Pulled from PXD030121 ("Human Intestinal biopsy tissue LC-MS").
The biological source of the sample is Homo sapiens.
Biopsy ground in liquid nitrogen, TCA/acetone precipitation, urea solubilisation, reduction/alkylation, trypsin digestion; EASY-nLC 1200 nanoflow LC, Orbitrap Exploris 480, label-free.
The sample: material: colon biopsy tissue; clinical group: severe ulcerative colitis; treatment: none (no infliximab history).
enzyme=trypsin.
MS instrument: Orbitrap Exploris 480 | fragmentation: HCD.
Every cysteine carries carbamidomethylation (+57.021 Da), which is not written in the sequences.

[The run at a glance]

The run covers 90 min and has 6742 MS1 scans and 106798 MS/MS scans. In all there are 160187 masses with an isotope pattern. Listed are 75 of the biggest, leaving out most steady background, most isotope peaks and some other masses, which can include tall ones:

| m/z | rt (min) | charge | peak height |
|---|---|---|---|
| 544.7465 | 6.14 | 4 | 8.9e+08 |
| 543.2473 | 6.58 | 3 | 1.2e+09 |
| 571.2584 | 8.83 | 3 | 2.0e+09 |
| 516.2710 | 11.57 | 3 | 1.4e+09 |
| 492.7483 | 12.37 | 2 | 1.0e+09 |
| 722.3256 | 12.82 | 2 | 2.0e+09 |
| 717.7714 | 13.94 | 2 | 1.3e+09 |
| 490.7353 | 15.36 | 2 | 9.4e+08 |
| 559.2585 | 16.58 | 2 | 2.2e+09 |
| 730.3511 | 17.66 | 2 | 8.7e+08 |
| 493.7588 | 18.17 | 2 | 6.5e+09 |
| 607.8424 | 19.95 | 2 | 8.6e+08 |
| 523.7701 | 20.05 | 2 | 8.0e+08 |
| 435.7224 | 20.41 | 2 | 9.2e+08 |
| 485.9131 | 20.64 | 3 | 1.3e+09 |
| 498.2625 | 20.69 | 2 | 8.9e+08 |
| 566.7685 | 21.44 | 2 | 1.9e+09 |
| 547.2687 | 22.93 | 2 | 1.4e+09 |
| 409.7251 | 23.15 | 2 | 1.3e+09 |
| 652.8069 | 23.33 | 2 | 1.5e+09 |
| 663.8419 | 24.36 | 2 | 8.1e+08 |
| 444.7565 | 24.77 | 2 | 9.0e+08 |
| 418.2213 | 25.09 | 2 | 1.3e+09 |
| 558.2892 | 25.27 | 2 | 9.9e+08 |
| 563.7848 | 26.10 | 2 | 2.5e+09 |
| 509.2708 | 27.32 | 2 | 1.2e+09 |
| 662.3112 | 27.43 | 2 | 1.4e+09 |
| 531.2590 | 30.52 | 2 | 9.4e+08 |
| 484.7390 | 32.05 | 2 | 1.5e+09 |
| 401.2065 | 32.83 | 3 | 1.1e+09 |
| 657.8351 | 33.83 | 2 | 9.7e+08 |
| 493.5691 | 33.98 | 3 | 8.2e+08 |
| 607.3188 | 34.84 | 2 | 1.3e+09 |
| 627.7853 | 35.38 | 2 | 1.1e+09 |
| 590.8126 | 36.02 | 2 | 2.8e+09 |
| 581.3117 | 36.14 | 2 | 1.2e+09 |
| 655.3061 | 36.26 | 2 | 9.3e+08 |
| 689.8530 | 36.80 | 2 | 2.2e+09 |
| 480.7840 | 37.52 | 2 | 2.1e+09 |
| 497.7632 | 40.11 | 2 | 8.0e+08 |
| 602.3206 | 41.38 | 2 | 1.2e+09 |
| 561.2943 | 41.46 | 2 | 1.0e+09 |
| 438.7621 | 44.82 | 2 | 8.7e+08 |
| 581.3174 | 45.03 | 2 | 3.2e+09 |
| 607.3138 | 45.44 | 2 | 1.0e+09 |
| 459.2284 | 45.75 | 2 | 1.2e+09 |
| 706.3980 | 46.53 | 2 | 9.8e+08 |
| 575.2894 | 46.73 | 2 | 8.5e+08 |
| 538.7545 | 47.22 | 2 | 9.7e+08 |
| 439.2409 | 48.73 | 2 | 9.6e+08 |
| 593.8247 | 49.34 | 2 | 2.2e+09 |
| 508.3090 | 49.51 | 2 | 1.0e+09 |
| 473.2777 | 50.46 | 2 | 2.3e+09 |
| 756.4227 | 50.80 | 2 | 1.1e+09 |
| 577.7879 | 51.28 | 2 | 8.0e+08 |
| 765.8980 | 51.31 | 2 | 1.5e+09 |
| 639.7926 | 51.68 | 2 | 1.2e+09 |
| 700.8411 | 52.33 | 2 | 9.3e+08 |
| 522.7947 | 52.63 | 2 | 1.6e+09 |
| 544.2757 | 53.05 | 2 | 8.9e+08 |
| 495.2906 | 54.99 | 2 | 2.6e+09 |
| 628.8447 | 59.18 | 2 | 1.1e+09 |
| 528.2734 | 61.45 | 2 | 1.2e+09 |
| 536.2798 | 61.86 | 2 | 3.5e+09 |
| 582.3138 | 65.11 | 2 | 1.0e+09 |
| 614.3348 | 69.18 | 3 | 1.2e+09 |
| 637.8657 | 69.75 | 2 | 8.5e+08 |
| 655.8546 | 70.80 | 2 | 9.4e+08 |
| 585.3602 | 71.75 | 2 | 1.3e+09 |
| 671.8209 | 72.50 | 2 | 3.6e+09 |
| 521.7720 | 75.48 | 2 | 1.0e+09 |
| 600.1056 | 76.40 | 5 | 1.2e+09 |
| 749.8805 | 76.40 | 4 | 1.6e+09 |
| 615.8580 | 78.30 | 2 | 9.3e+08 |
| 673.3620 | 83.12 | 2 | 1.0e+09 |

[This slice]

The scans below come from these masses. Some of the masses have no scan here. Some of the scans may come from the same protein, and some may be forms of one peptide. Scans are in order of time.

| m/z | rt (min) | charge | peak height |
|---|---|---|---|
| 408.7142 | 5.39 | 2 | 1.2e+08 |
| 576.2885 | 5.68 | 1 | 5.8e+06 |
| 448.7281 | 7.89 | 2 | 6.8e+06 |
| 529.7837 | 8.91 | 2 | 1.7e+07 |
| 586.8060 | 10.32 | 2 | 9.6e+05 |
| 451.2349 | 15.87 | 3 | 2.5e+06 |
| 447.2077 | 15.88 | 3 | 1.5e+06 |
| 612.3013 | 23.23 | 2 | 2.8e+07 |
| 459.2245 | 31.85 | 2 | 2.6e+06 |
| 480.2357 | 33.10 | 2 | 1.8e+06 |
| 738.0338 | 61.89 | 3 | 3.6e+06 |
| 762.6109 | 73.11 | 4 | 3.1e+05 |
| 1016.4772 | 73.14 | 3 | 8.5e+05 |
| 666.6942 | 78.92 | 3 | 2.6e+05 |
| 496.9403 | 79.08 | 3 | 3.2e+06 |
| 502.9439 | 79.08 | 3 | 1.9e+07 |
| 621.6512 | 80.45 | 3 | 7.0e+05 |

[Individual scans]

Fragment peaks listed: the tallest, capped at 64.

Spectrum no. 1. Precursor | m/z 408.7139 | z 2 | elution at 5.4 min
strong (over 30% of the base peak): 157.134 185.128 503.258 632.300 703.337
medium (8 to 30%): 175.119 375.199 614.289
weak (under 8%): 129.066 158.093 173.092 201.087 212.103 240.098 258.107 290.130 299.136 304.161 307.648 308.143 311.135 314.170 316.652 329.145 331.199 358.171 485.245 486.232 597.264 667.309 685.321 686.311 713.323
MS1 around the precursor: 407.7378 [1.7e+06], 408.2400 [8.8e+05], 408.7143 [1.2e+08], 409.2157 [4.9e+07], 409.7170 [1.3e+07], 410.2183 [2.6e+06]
Suggested sequence: LAEQAER (very strong, 99%)
Annotation: 632.300 -> y5, 703.337 -> y6, 157.134 -> a2, 503.258 -> y4, 185.128 -> b2, 375.199 -> y3, 175.119 -> y1, 614.289 -> y5-H2O, 304.161 -> y2, 201.087 -> int(AE), 240.098 -> int(EQ-H2O), 486.232 -> y4-NH3, 485.245 -> y4-H2O, 686.311 -> y6-NH3, 173.092 -> int(AE-CO), 314.170 -> b3, 329.145 -> int(AEQ), 316.652 -> y5²⁺, 311.135 -> int(AEQ-H2O), 307.648 -> y5-H2O²⁺, 258.107 -> int(EQ), 358.171 -> y3-NH3, 685.321 -> y6-H2O, 308.143 -> y5-NH3²⁺, 158.093 -> y1-NH3

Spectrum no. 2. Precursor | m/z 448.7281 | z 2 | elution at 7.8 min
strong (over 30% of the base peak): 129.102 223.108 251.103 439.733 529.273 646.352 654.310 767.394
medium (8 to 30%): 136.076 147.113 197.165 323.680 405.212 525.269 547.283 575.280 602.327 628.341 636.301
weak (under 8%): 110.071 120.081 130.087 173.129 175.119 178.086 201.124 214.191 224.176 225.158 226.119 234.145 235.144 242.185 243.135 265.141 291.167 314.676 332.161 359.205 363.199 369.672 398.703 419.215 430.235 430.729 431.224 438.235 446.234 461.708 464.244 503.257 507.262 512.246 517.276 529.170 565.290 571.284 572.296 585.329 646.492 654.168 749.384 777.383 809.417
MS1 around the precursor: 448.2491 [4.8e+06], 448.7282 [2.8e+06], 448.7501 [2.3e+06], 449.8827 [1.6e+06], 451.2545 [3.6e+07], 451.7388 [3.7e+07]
Suggested sequence: SYVT[Dehydrated]TSTR (weak, 55%); alternatively SYVTT[Dehydrated]STR (very weak, 20%)
The site of the modification is ambiguous.
Annotation (top candidate): 223.108 -> a2, 646.352 -> y6, 529.273 -> y5-H2O, 251.103 -> b2, 628.341 -> y6-H2O, 323.680 -> y6²⁺, 136.076 -> Imm-Y, 547.283 -> y5, 405.212 -> y7²⁺, 265.141 -> y5-H2O²⁺, 175.119 -> y1, 314.676 -> y6-H2O²⁺, 363.199 -> y3, 809.417 -> y7, 332.161 -> b3-H2O, 446.234 -> y4-H2O, 464.244 -> y4

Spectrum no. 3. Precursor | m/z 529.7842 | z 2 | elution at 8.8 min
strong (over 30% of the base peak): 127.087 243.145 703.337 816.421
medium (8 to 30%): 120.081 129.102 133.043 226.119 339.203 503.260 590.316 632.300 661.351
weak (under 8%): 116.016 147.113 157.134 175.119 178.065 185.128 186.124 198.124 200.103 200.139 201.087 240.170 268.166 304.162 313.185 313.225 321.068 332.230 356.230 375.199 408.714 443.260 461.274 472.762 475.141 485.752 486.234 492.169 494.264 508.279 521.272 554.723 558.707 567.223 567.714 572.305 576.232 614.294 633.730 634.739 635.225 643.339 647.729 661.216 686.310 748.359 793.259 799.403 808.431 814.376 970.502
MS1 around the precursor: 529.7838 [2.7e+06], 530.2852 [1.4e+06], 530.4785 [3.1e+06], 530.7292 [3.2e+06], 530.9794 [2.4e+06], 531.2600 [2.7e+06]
Compared with scan 1, this peptide measures about 242.14 Da heavier. Shared peaks include that scan's y1, y2, y3, y4, y5 and y6.
Suggested sequence: AK[Carbamyl]LAEQAER (strong, 85%)
Annotation: 816.421 -> y7, 703.337 -> y6, 243.145 -> b2, 632.300 -> y5, 226.119 -> b2-NH3, 503.260 -> y4, 339.203 -> b3-NH3, 356.230 -> b3, 408.714 -> y7²⁺, 175.119 -> y1, 200.103 -> int(QA), 375.199 -> y3, 185.128 -> int(LA), 201.087 -> int(AE), 304.162 -> y2, 485.752 -> y8-NH3²⁺, 970.502 -> y8-NH3, 521.272 -> p-NH3²⁺, 614.294 -> y5-H2O, 494.264 -> y8²⁺, 686.310 -> y6-NH3, 486.234 -> y4-NH3, 157.134 -> int(LA-CO)

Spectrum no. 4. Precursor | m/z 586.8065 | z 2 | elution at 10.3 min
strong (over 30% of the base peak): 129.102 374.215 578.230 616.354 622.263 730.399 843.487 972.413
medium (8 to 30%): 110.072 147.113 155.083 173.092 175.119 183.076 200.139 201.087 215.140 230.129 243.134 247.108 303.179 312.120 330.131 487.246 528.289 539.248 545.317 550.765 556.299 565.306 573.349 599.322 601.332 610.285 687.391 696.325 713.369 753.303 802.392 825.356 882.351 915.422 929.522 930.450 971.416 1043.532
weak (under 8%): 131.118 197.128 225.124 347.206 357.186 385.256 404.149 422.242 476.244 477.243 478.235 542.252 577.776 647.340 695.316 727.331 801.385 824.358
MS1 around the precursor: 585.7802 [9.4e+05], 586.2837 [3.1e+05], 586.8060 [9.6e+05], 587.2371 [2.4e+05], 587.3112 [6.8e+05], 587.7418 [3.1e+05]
Suggested sequence: EAELNAK[Carbamyl]AQR (strong, 90%)
Annotation: 730.399 -> y6, 616.354 -> y5, 374.215 -> y3, 843.487 -> y7, 183.076 -> b2-H2O, 175.119 -> y1, 173.092 -> a2, 545.317 -> y4, 201.087 -> b2, 713.369 -> y6-NH3, 330.131 -> b3, 312.120 -> b3-H2O, 599.322 -> y5-NH3, 303.179 -> y2, 528.289 -> y4-NH3, 539.248 -> b5-H2O, 610.285 -> b6-H2O, 422.242 -> y7²⁺, 357.186 -> y3-NH3

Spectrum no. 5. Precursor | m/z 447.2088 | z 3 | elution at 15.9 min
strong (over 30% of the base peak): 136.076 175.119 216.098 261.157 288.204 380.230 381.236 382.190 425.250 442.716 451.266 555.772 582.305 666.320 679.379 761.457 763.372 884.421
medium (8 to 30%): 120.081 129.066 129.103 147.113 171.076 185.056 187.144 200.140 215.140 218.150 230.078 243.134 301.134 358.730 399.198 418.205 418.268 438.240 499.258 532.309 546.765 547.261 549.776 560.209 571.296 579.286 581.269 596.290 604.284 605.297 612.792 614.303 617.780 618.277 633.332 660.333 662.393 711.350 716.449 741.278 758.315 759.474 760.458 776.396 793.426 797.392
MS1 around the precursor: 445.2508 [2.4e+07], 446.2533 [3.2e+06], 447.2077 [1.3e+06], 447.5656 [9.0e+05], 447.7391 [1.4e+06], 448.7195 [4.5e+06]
Suggested sequence: DNNREEMYIR (very strong, 99%)
Annotation: 451.266 -> y3, 555.772 -> y8²⁺, 136.076 -> Imm-Y, 582.305 -> y4, 175.119 -> y1, 288.204 -> y2, 758.315 -> b6, 612.792 -> y9²⁺, 604.284 -> y9-NH3²⁺, 547.261 -> y8-NH3²⁺, 230.078 -> b2, 741.278 -> b6-NH3, 546.765 -> y8-H2O²⁺, 711.350 -> y5

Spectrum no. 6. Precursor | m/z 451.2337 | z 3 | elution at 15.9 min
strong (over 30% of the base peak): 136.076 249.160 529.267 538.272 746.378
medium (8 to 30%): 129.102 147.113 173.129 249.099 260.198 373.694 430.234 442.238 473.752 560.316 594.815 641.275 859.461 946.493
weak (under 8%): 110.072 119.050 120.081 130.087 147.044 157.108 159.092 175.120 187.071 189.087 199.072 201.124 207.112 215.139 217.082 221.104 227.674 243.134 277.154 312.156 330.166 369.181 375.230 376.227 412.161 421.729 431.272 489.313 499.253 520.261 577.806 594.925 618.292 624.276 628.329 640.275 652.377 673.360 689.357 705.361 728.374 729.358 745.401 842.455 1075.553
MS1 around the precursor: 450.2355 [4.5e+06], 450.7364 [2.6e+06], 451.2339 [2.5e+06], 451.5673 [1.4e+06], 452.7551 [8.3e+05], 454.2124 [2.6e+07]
Suggested sequence: YLESLGEEQRK (very strong, 99%)
Annotation: 136.076 -> Imm-Y, 538.272 -> y9²⁺, 746.378 -> y6, 249.160 -> a2, 529.267 -> y9-H2O²⁺, 594.815 -> y10²⁺, 473.752 -> y8²⁺, 147.113 -> y1, 129.102 -> y1-H2O, 430.234 -> y7²⁺, 373.694 -> y6²⁺, 946.493 -> y8, 173.129 -> int(SL-CO), 560.316 -> y4, 859.461 -> y7, 277.154 -> b2, 130.087 -> y1-NH3, 689.357 -> y5, 215.139 -> int(LE-CO), 199.072 -> int(ES-H2O), 217.082 -> int(ES), 243.134 -> int(LE), 201.124 -> int(SL), 312.156 -> int(LES-H2O), 330.166 -> int(LES), 431.272 -> y3, 187.071 -> int(GE), 729.358 -> y6-NH3, 728.374 -> y6-H2O, 189.087 -> int(ES-CO)

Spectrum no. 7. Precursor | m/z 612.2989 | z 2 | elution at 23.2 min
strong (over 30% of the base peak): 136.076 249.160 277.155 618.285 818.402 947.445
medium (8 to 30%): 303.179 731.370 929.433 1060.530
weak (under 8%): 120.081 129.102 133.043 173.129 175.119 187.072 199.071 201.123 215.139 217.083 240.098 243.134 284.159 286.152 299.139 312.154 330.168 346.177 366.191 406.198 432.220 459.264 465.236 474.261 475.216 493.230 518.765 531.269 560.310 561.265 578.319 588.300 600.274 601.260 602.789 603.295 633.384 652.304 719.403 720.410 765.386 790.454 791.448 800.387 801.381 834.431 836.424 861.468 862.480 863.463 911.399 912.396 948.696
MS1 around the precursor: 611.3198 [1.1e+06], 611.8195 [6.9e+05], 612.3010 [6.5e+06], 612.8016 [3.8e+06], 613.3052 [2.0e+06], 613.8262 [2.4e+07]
Relative to scan 6, the neutral mass is about 128.10 Da lighter. Recurring here: that scan's b2. Moved by the same mass: scan 6's y3 to 303.179 (y2 here), y4 to 432.220 (y3 here), y5 to 561.265 (y4 here), y6 to 618.285 (y5 here), y7 to 731.370 (y6 here).
Suggested sequence: YLESLGEEQR (very strong, 99%)
Annotation: 947.445 -> y8, 249.160 -> a2, 618.285 -> y5, 136.076 -> Imm-Y, 818.402 -> y7, 277.155 -> b2, 731.370 -> y6, 1060.530 -> y9, 929.433 -> y8-H2O, 303.179 -> y2, 432.220 -> y3, 406.198 -> b3, 561.265 -> y4, 475.216 -> b4-H2O, 175.119 -> y1, 243.134 -> int(LE), 493.230 -> b4, 312.154 -> int(LES-H2O), 330.168 -> int(LES), 215.139 -> int(LE-CO), 800.387 -> y7-H2O, 217.083 -> int(ES), 603.295 -> p-H2O²⁺, 366.191 -> y6²⁺, 199.071 -> int(ES-H2O), 801.381 -> y7-NH3, 601.260 -> y5-NH3, 588.300 -> b5-H2O, 201.123 -> int(SL), 173.129 -> int(SL-CO), 600.274 -> y5-H2O, 286.152 -> y2-NH3, 187.072 -> int(GE), 465.236 -> a4

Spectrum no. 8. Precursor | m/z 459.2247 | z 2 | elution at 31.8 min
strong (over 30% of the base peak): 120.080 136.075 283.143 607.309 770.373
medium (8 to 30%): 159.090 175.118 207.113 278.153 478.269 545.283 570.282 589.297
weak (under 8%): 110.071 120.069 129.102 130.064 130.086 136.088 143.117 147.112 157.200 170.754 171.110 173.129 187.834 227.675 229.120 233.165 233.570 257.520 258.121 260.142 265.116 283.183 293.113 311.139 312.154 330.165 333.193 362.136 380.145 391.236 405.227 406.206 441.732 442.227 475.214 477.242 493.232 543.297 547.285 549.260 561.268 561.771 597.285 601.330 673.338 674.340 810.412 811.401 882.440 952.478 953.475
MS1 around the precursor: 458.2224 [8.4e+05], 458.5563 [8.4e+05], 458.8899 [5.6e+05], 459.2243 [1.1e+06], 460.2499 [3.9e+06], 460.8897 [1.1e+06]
Suggested sequence: FYESIMK (very strong, 99%)
Annotation: 120.080 -> Imm-F, 136.075 -> Imm-Y, 607.309 -> y5, 283.143 -> a2, 770.373 -> y6, 278.153 -> y2, 478.269 -> y4, 589.297 -> y5-H2O, 147.112 -> y1, 129.102 -> y1-H2O, 312.154 -> int(ESI-H2O), 391.236 -> y3, 330.165 -> int(ESI), 311.139 -> b2, 380.145 -> int(YES), 130.086 -> y1-NH3, 293.113 -> int(YE), 362.136 -> int(YES-H2O), 265.116 -> int(YE-CO), 260.142 -> y2-H2O

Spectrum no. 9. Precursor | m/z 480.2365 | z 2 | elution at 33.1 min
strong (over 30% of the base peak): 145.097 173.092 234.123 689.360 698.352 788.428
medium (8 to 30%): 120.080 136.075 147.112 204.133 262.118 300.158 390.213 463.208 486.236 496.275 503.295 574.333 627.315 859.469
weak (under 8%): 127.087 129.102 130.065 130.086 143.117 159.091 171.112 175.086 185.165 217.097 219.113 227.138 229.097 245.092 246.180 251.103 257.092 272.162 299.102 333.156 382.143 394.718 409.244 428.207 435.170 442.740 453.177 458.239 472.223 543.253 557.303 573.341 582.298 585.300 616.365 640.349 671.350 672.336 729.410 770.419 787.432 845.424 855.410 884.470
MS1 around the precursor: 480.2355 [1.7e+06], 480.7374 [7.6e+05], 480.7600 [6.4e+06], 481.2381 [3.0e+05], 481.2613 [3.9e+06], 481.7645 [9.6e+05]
Suggested sequence: NFAMSYVK (very strong, 99%)
Annotation: 698.352 -> y6, 234.123 -> a2, 627.315 -> y5, 120.080 -> Imm-F, 496.275 -> y4, 147.112 -> y1, 262.118 -> b2, 136.075 -> Imm-Y, 129.102 -> y1-H2O, 246.180 -> y2, 845.424 -> y7, 130.086 -> y1-NH3, 333.156 -> b3, 245.092 -> b2-NH3, 409.244 -> y3, 382.143 -> int(MSY), 453.177 -> int(AMSY)

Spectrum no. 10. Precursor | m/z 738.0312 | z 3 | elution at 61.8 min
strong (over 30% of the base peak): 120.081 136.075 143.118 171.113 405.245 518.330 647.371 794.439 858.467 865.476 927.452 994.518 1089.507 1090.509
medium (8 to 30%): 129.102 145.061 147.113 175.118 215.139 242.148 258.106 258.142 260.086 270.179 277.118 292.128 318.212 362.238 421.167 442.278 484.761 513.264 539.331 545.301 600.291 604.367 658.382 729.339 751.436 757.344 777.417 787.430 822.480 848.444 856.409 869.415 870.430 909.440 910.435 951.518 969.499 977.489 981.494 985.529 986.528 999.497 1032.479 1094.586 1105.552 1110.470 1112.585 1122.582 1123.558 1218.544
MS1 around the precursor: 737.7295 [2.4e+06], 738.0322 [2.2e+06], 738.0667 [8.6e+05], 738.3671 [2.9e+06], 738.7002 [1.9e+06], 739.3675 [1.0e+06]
Suggested sequence: GIVDQSQQAYQEAFEISK[Carbamyl]K (strong, 90%)
Annotation: 136.075 -> Imm-Y, 794.439 -> y6, 143.118 -> a2, 865.476 -> y7, 1090.509 -> b10, 171.113 -> b2, 927.452 -> b9, 405.245 -> y3, 647.371 -> y5, 518.330 -> y4, 120.081 -> Imm-F, 994.518 -> y8, 270.179 -> b3, 258.106 -> int(QE), 292.128 -> int(YQ), 777.417 -> y6-NH3, 1122.582 -> y9, 1105.552 -> y9-NH3, 147.113 -> y1, 977.489 -> y8-NH3, 856.409 -> b8, 848.444 -> y7-NH3, 910.435 -> b9-NH3, 600.291 -> b6, 277.118 -> int(FE), 129.102 -> y1-H2O, 909.440 -> b9-H2O, 513.264 -> b5, 318.212 -> y2

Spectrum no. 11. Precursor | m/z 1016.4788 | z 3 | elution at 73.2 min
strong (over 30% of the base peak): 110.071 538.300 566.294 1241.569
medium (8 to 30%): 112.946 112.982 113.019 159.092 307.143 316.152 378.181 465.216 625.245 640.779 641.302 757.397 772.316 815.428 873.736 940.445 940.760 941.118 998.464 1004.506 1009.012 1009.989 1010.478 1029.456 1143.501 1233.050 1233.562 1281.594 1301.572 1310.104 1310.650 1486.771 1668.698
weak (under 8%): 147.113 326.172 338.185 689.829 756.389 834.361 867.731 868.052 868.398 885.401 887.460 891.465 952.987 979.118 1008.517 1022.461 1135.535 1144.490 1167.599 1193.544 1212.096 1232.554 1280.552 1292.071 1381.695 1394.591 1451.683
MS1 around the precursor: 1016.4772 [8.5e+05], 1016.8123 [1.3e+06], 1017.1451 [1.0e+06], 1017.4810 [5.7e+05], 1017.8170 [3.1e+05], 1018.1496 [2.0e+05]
Suggested sequence: LDSLHPDLIYNVSWNHNGSLFCSACK (very strong, 99%)
Annotation: 1241.569 -> y21²⁺, 566.294 -> b5, 538.300 -> a5, 110.071 -> Imm-H, 307.143 -> y2, 1029.456 -> y9, 1143.501 -> y10, 640.779 -> y11²⁺, 1010.478 -> p-H2O³⁺, 625.245 -> y5, 1233.050 -> y21-NH3²⁺, 940.445 -> y24³⁺, 1310.104 -> y22²⁺, 465.216 -> y4, 772.316 -> y6, 159.092 -> Imm-W, 1009.989 -> b17²⁺, 378.181 -> y3, 316.152 -> b3, 1301.572 -> y22-NH3²⁺, 1167.599 -> b10, 891.465 -> b8, 338.185 -> int(SLH), 1280.552 -> y11, 326.172 -> int(PDL), 1232.554 -> y21-H2O²⁺, 147.113 -> y1, 834.361 -> y14²⁺, 1212.096 -> b21²⁺, 1022.461 -> y17²⁺, 885.401 -> y7, 1135.535 -> y19²⁺, 1394.591 -> y12

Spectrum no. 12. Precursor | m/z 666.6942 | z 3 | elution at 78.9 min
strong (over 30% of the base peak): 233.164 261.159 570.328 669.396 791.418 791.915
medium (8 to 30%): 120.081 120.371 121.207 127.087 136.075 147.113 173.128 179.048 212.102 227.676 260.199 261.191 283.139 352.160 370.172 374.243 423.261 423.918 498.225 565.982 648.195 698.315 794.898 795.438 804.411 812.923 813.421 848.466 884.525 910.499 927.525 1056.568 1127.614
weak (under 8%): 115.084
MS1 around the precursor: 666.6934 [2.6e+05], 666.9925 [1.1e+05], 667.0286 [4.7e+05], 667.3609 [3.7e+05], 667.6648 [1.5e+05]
Suggested sequence: FLIPNASQAESK[Carbamyl]VFYLK (strong, 90%)
Annotation: 261.159 -> b2, 233.164 -> a2, 570.328 -> y4, 669.396 -> y5, 120.081 -> Imm-F, 813.421 -> y14²⁺ isotope, 212.102 -> int(PN), 804.411 -> y14-NH3²⁺, 927.525 -> y7, 1127.614 -> y9, 147.113 -> y1, 812.923 -> y14²⁺, 423.261 -> y3, 283.139 -> int(PNA), 370.172 -> int(PNAS), 1056.568 -> y8, 910.499 -> y7-NH3, 260.199 -> y2, 374.243 -> b3, 136.075 -> Imm-Y

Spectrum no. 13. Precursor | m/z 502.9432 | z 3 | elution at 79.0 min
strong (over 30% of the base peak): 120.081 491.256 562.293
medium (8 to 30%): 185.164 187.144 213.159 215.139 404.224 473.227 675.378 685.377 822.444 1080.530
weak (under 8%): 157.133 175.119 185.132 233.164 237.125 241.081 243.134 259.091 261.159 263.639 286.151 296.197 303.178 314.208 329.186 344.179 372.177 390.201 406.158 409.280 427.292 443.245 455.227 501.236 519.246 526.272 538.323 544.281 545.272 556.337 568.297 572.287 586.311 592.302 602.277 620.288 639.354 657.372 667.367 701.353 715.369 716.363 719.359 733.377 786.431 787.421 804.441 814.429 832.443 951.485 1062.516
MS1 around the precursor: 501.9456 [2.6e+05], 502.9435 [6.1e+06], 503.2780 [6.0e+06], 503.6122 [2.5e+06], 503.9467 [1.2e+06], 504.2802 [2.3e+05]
Suggested sequence: LVTLEEFLASTQR (very strong, 99%)
Annotation: 562.293 -> y5, 491.256 -> y4, 120.081 -> Imm-F, 185.164 -> a2, 675.378 -> y6, 187.144 -> int(TL-CO), 685.377 -> b6, 404.224 -> y3, 213.159 -> b2, 822.444 -> y7, 1080.530 -> y9, 473.227 -> int(TLEE), 215.139 -> int(TL), 544.281 -> y5-H2O, 832.443 -> b7, 667.367 -> b6-H2O, 951.485 -> y8, 814.429 -> b7-H2O, 175.119 -> y1, 344.179 -> int(TLE), 372.177 -> int(LEE), 657.372 -> y6-H2O, 303.178 -> y2, 556.337 -> b5, 259.091 -> int(EE), 804.441 -> y7-H2O, 296.197 -> b3-H2O, 314.208 -> b3, 243.134 -> int(LE), 545.272 -> y5-NH3, 406.158 -> int(EEF), 538.323 -> b5-H2O, 409.280 -> b4-H2O, 233.164 -> int(FL-CO), 519.246 -> int(LEEF), 1062.516 -> y9-H2O, 427.292 -> b4, 261.159 -> int(FL), 329.186 -> y6-H2O²⁺, 286.151 -> y2-NH3, 390.201 -> int(EFL), 241.081 -> int(EE-H2O), 237.125 -> y4-H2O²⁺

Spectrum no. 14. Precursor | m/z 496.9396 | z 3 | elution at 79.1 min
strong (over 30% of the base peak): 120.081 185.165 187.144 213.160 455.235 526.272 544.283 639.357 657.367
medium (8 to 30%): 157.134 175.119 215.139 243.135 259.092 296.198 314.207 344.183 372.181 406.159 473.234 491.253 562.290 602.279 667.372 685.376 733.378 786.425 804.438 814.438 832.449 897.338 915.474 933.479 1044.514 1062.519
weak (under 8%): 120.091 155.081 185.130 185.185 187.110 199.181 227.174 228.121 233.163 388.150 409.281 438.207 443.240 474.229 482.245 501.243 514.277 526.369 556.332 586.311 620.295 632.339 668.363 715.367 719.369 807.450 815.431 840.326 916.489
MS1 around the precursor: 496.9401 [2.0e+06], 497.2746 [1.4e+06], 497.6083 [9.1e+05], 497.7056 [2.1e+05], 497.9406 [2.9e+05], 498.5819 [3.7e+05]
Suggested sequence: not identified

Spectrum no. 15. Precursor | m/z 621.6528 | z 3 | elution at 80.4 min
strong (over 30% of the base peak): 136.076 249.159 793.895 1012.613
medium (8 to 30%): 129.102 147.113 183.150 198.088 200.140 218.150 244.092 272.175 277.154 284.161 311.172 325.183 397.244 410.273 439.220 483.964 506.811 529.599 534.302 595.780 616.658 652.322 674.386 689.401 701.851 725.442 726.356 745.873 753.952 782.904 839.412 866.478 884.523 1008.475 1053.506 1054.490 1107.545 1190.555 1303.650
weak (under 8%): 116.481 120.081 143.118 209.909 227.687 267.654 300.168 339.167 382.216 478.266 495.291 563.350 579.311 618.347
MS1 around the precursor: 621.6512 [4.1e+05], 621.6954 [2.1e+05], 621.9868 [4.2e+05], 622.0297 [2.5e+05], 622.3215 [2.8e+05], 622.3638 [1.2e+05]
Suggested sequence: YIPSVLHDVEMVFDAK (very strong, 99%)
Annotation: 249.159 -> a2, 793.895 -> y14²⁺, 136.076 -> Imm-Y, 1190.555 -> y10, 218.150 -> y2, 277.154 -> b2, 1053.506 -> y9, 529.599 -> y14³⁺, 284.161 -> int(PSV), 839.412 -> y7, 595.780 -> y10²⁺, 147.113 -> y1, 534.302 -> int(PSVLH), 129.102 -> y1-H2O, 701.851 -> y12²⁺, 1303.650 -> y11, 397.244 -> int(IPSV), 652.322 -> y11²⁺, 200.140 -> y2-H2O, 579.311 -> y5, 120.081 -> Imm-F

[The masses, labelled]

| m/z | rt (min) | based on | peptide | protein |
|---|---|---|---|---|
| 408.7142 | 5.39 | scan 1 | LAEQAER | YWHAZ (or a close relative) |
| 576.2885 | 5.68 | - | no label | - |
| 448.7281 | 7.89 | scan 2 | SYVT[Dehydrated]TSTR (uncertain) | VIM, if the peptide is right |
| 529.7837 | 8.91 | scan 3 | AK[Carbamyl]LAEQAER | YWHAZ (or a close relative) |
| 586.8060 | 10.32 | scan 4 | EAELNAK[Carbamyl]AQR | NUCB1 |
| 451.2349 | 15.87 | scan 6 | YLESLGEEQRK | NUCB1 |
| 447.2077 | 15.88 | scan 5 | DNNREEMYIR | DOCK2 |
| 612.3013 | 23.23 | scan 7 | YLESLGEEQR | NUCB1 |
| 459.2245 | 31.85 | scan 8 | FYESIMK | DOCK2 |
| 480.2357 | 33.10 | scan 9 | NFAMSYVK | DOCK2 |
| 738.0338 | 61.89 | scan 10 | GIVDQSQQAYQEAFEISK[Carbamyl]K | YWHAZ |
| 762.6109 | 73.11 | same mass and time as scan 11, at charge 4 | LDSLHPDLIYNVSWNHNGSLFCSACK | CORO1B |
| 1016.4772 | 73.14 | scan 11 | LDSLHPDLIYNVSWNHNGSLFCSACK | CORO1B |
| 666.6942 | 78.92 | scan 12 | FLIPNASQAESK[Carbamyl]VFYLK | YWHAZ |
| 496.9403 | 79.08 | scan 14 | no label | - |
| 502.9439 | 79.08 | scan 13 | LVTLEEFLASTQR | NUCB1 |
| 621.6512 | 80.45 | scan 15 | YIPSVLHDVEMVFDAK | DOCK2 |

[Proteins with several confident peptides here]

- Scans 1, 3, 10 and 12: 4 peptides of 14-3-3 protein zeta/delta (YWHAZ, P63104). These scans cover residues 10-18, 104-120 and 140-158 of its 245 residues. 2 of the peptides could also come from a close relative.
- Scans 4, 6, 7 and 13: 4 peptides of Nucleobindin-1 (NUCB1, Q02818). These scans cover residues 190-200, 311-323 and 358-367 of its 461 residues.
- Scans 5, 8, 9 and 15: 4 peptides of Dedicator of cytokinesis protein 2 (DOCK2, Q92608). These scans cover residues 526-533, 798-813, 1213-1222 and 1328-1334 of its 1830 residues.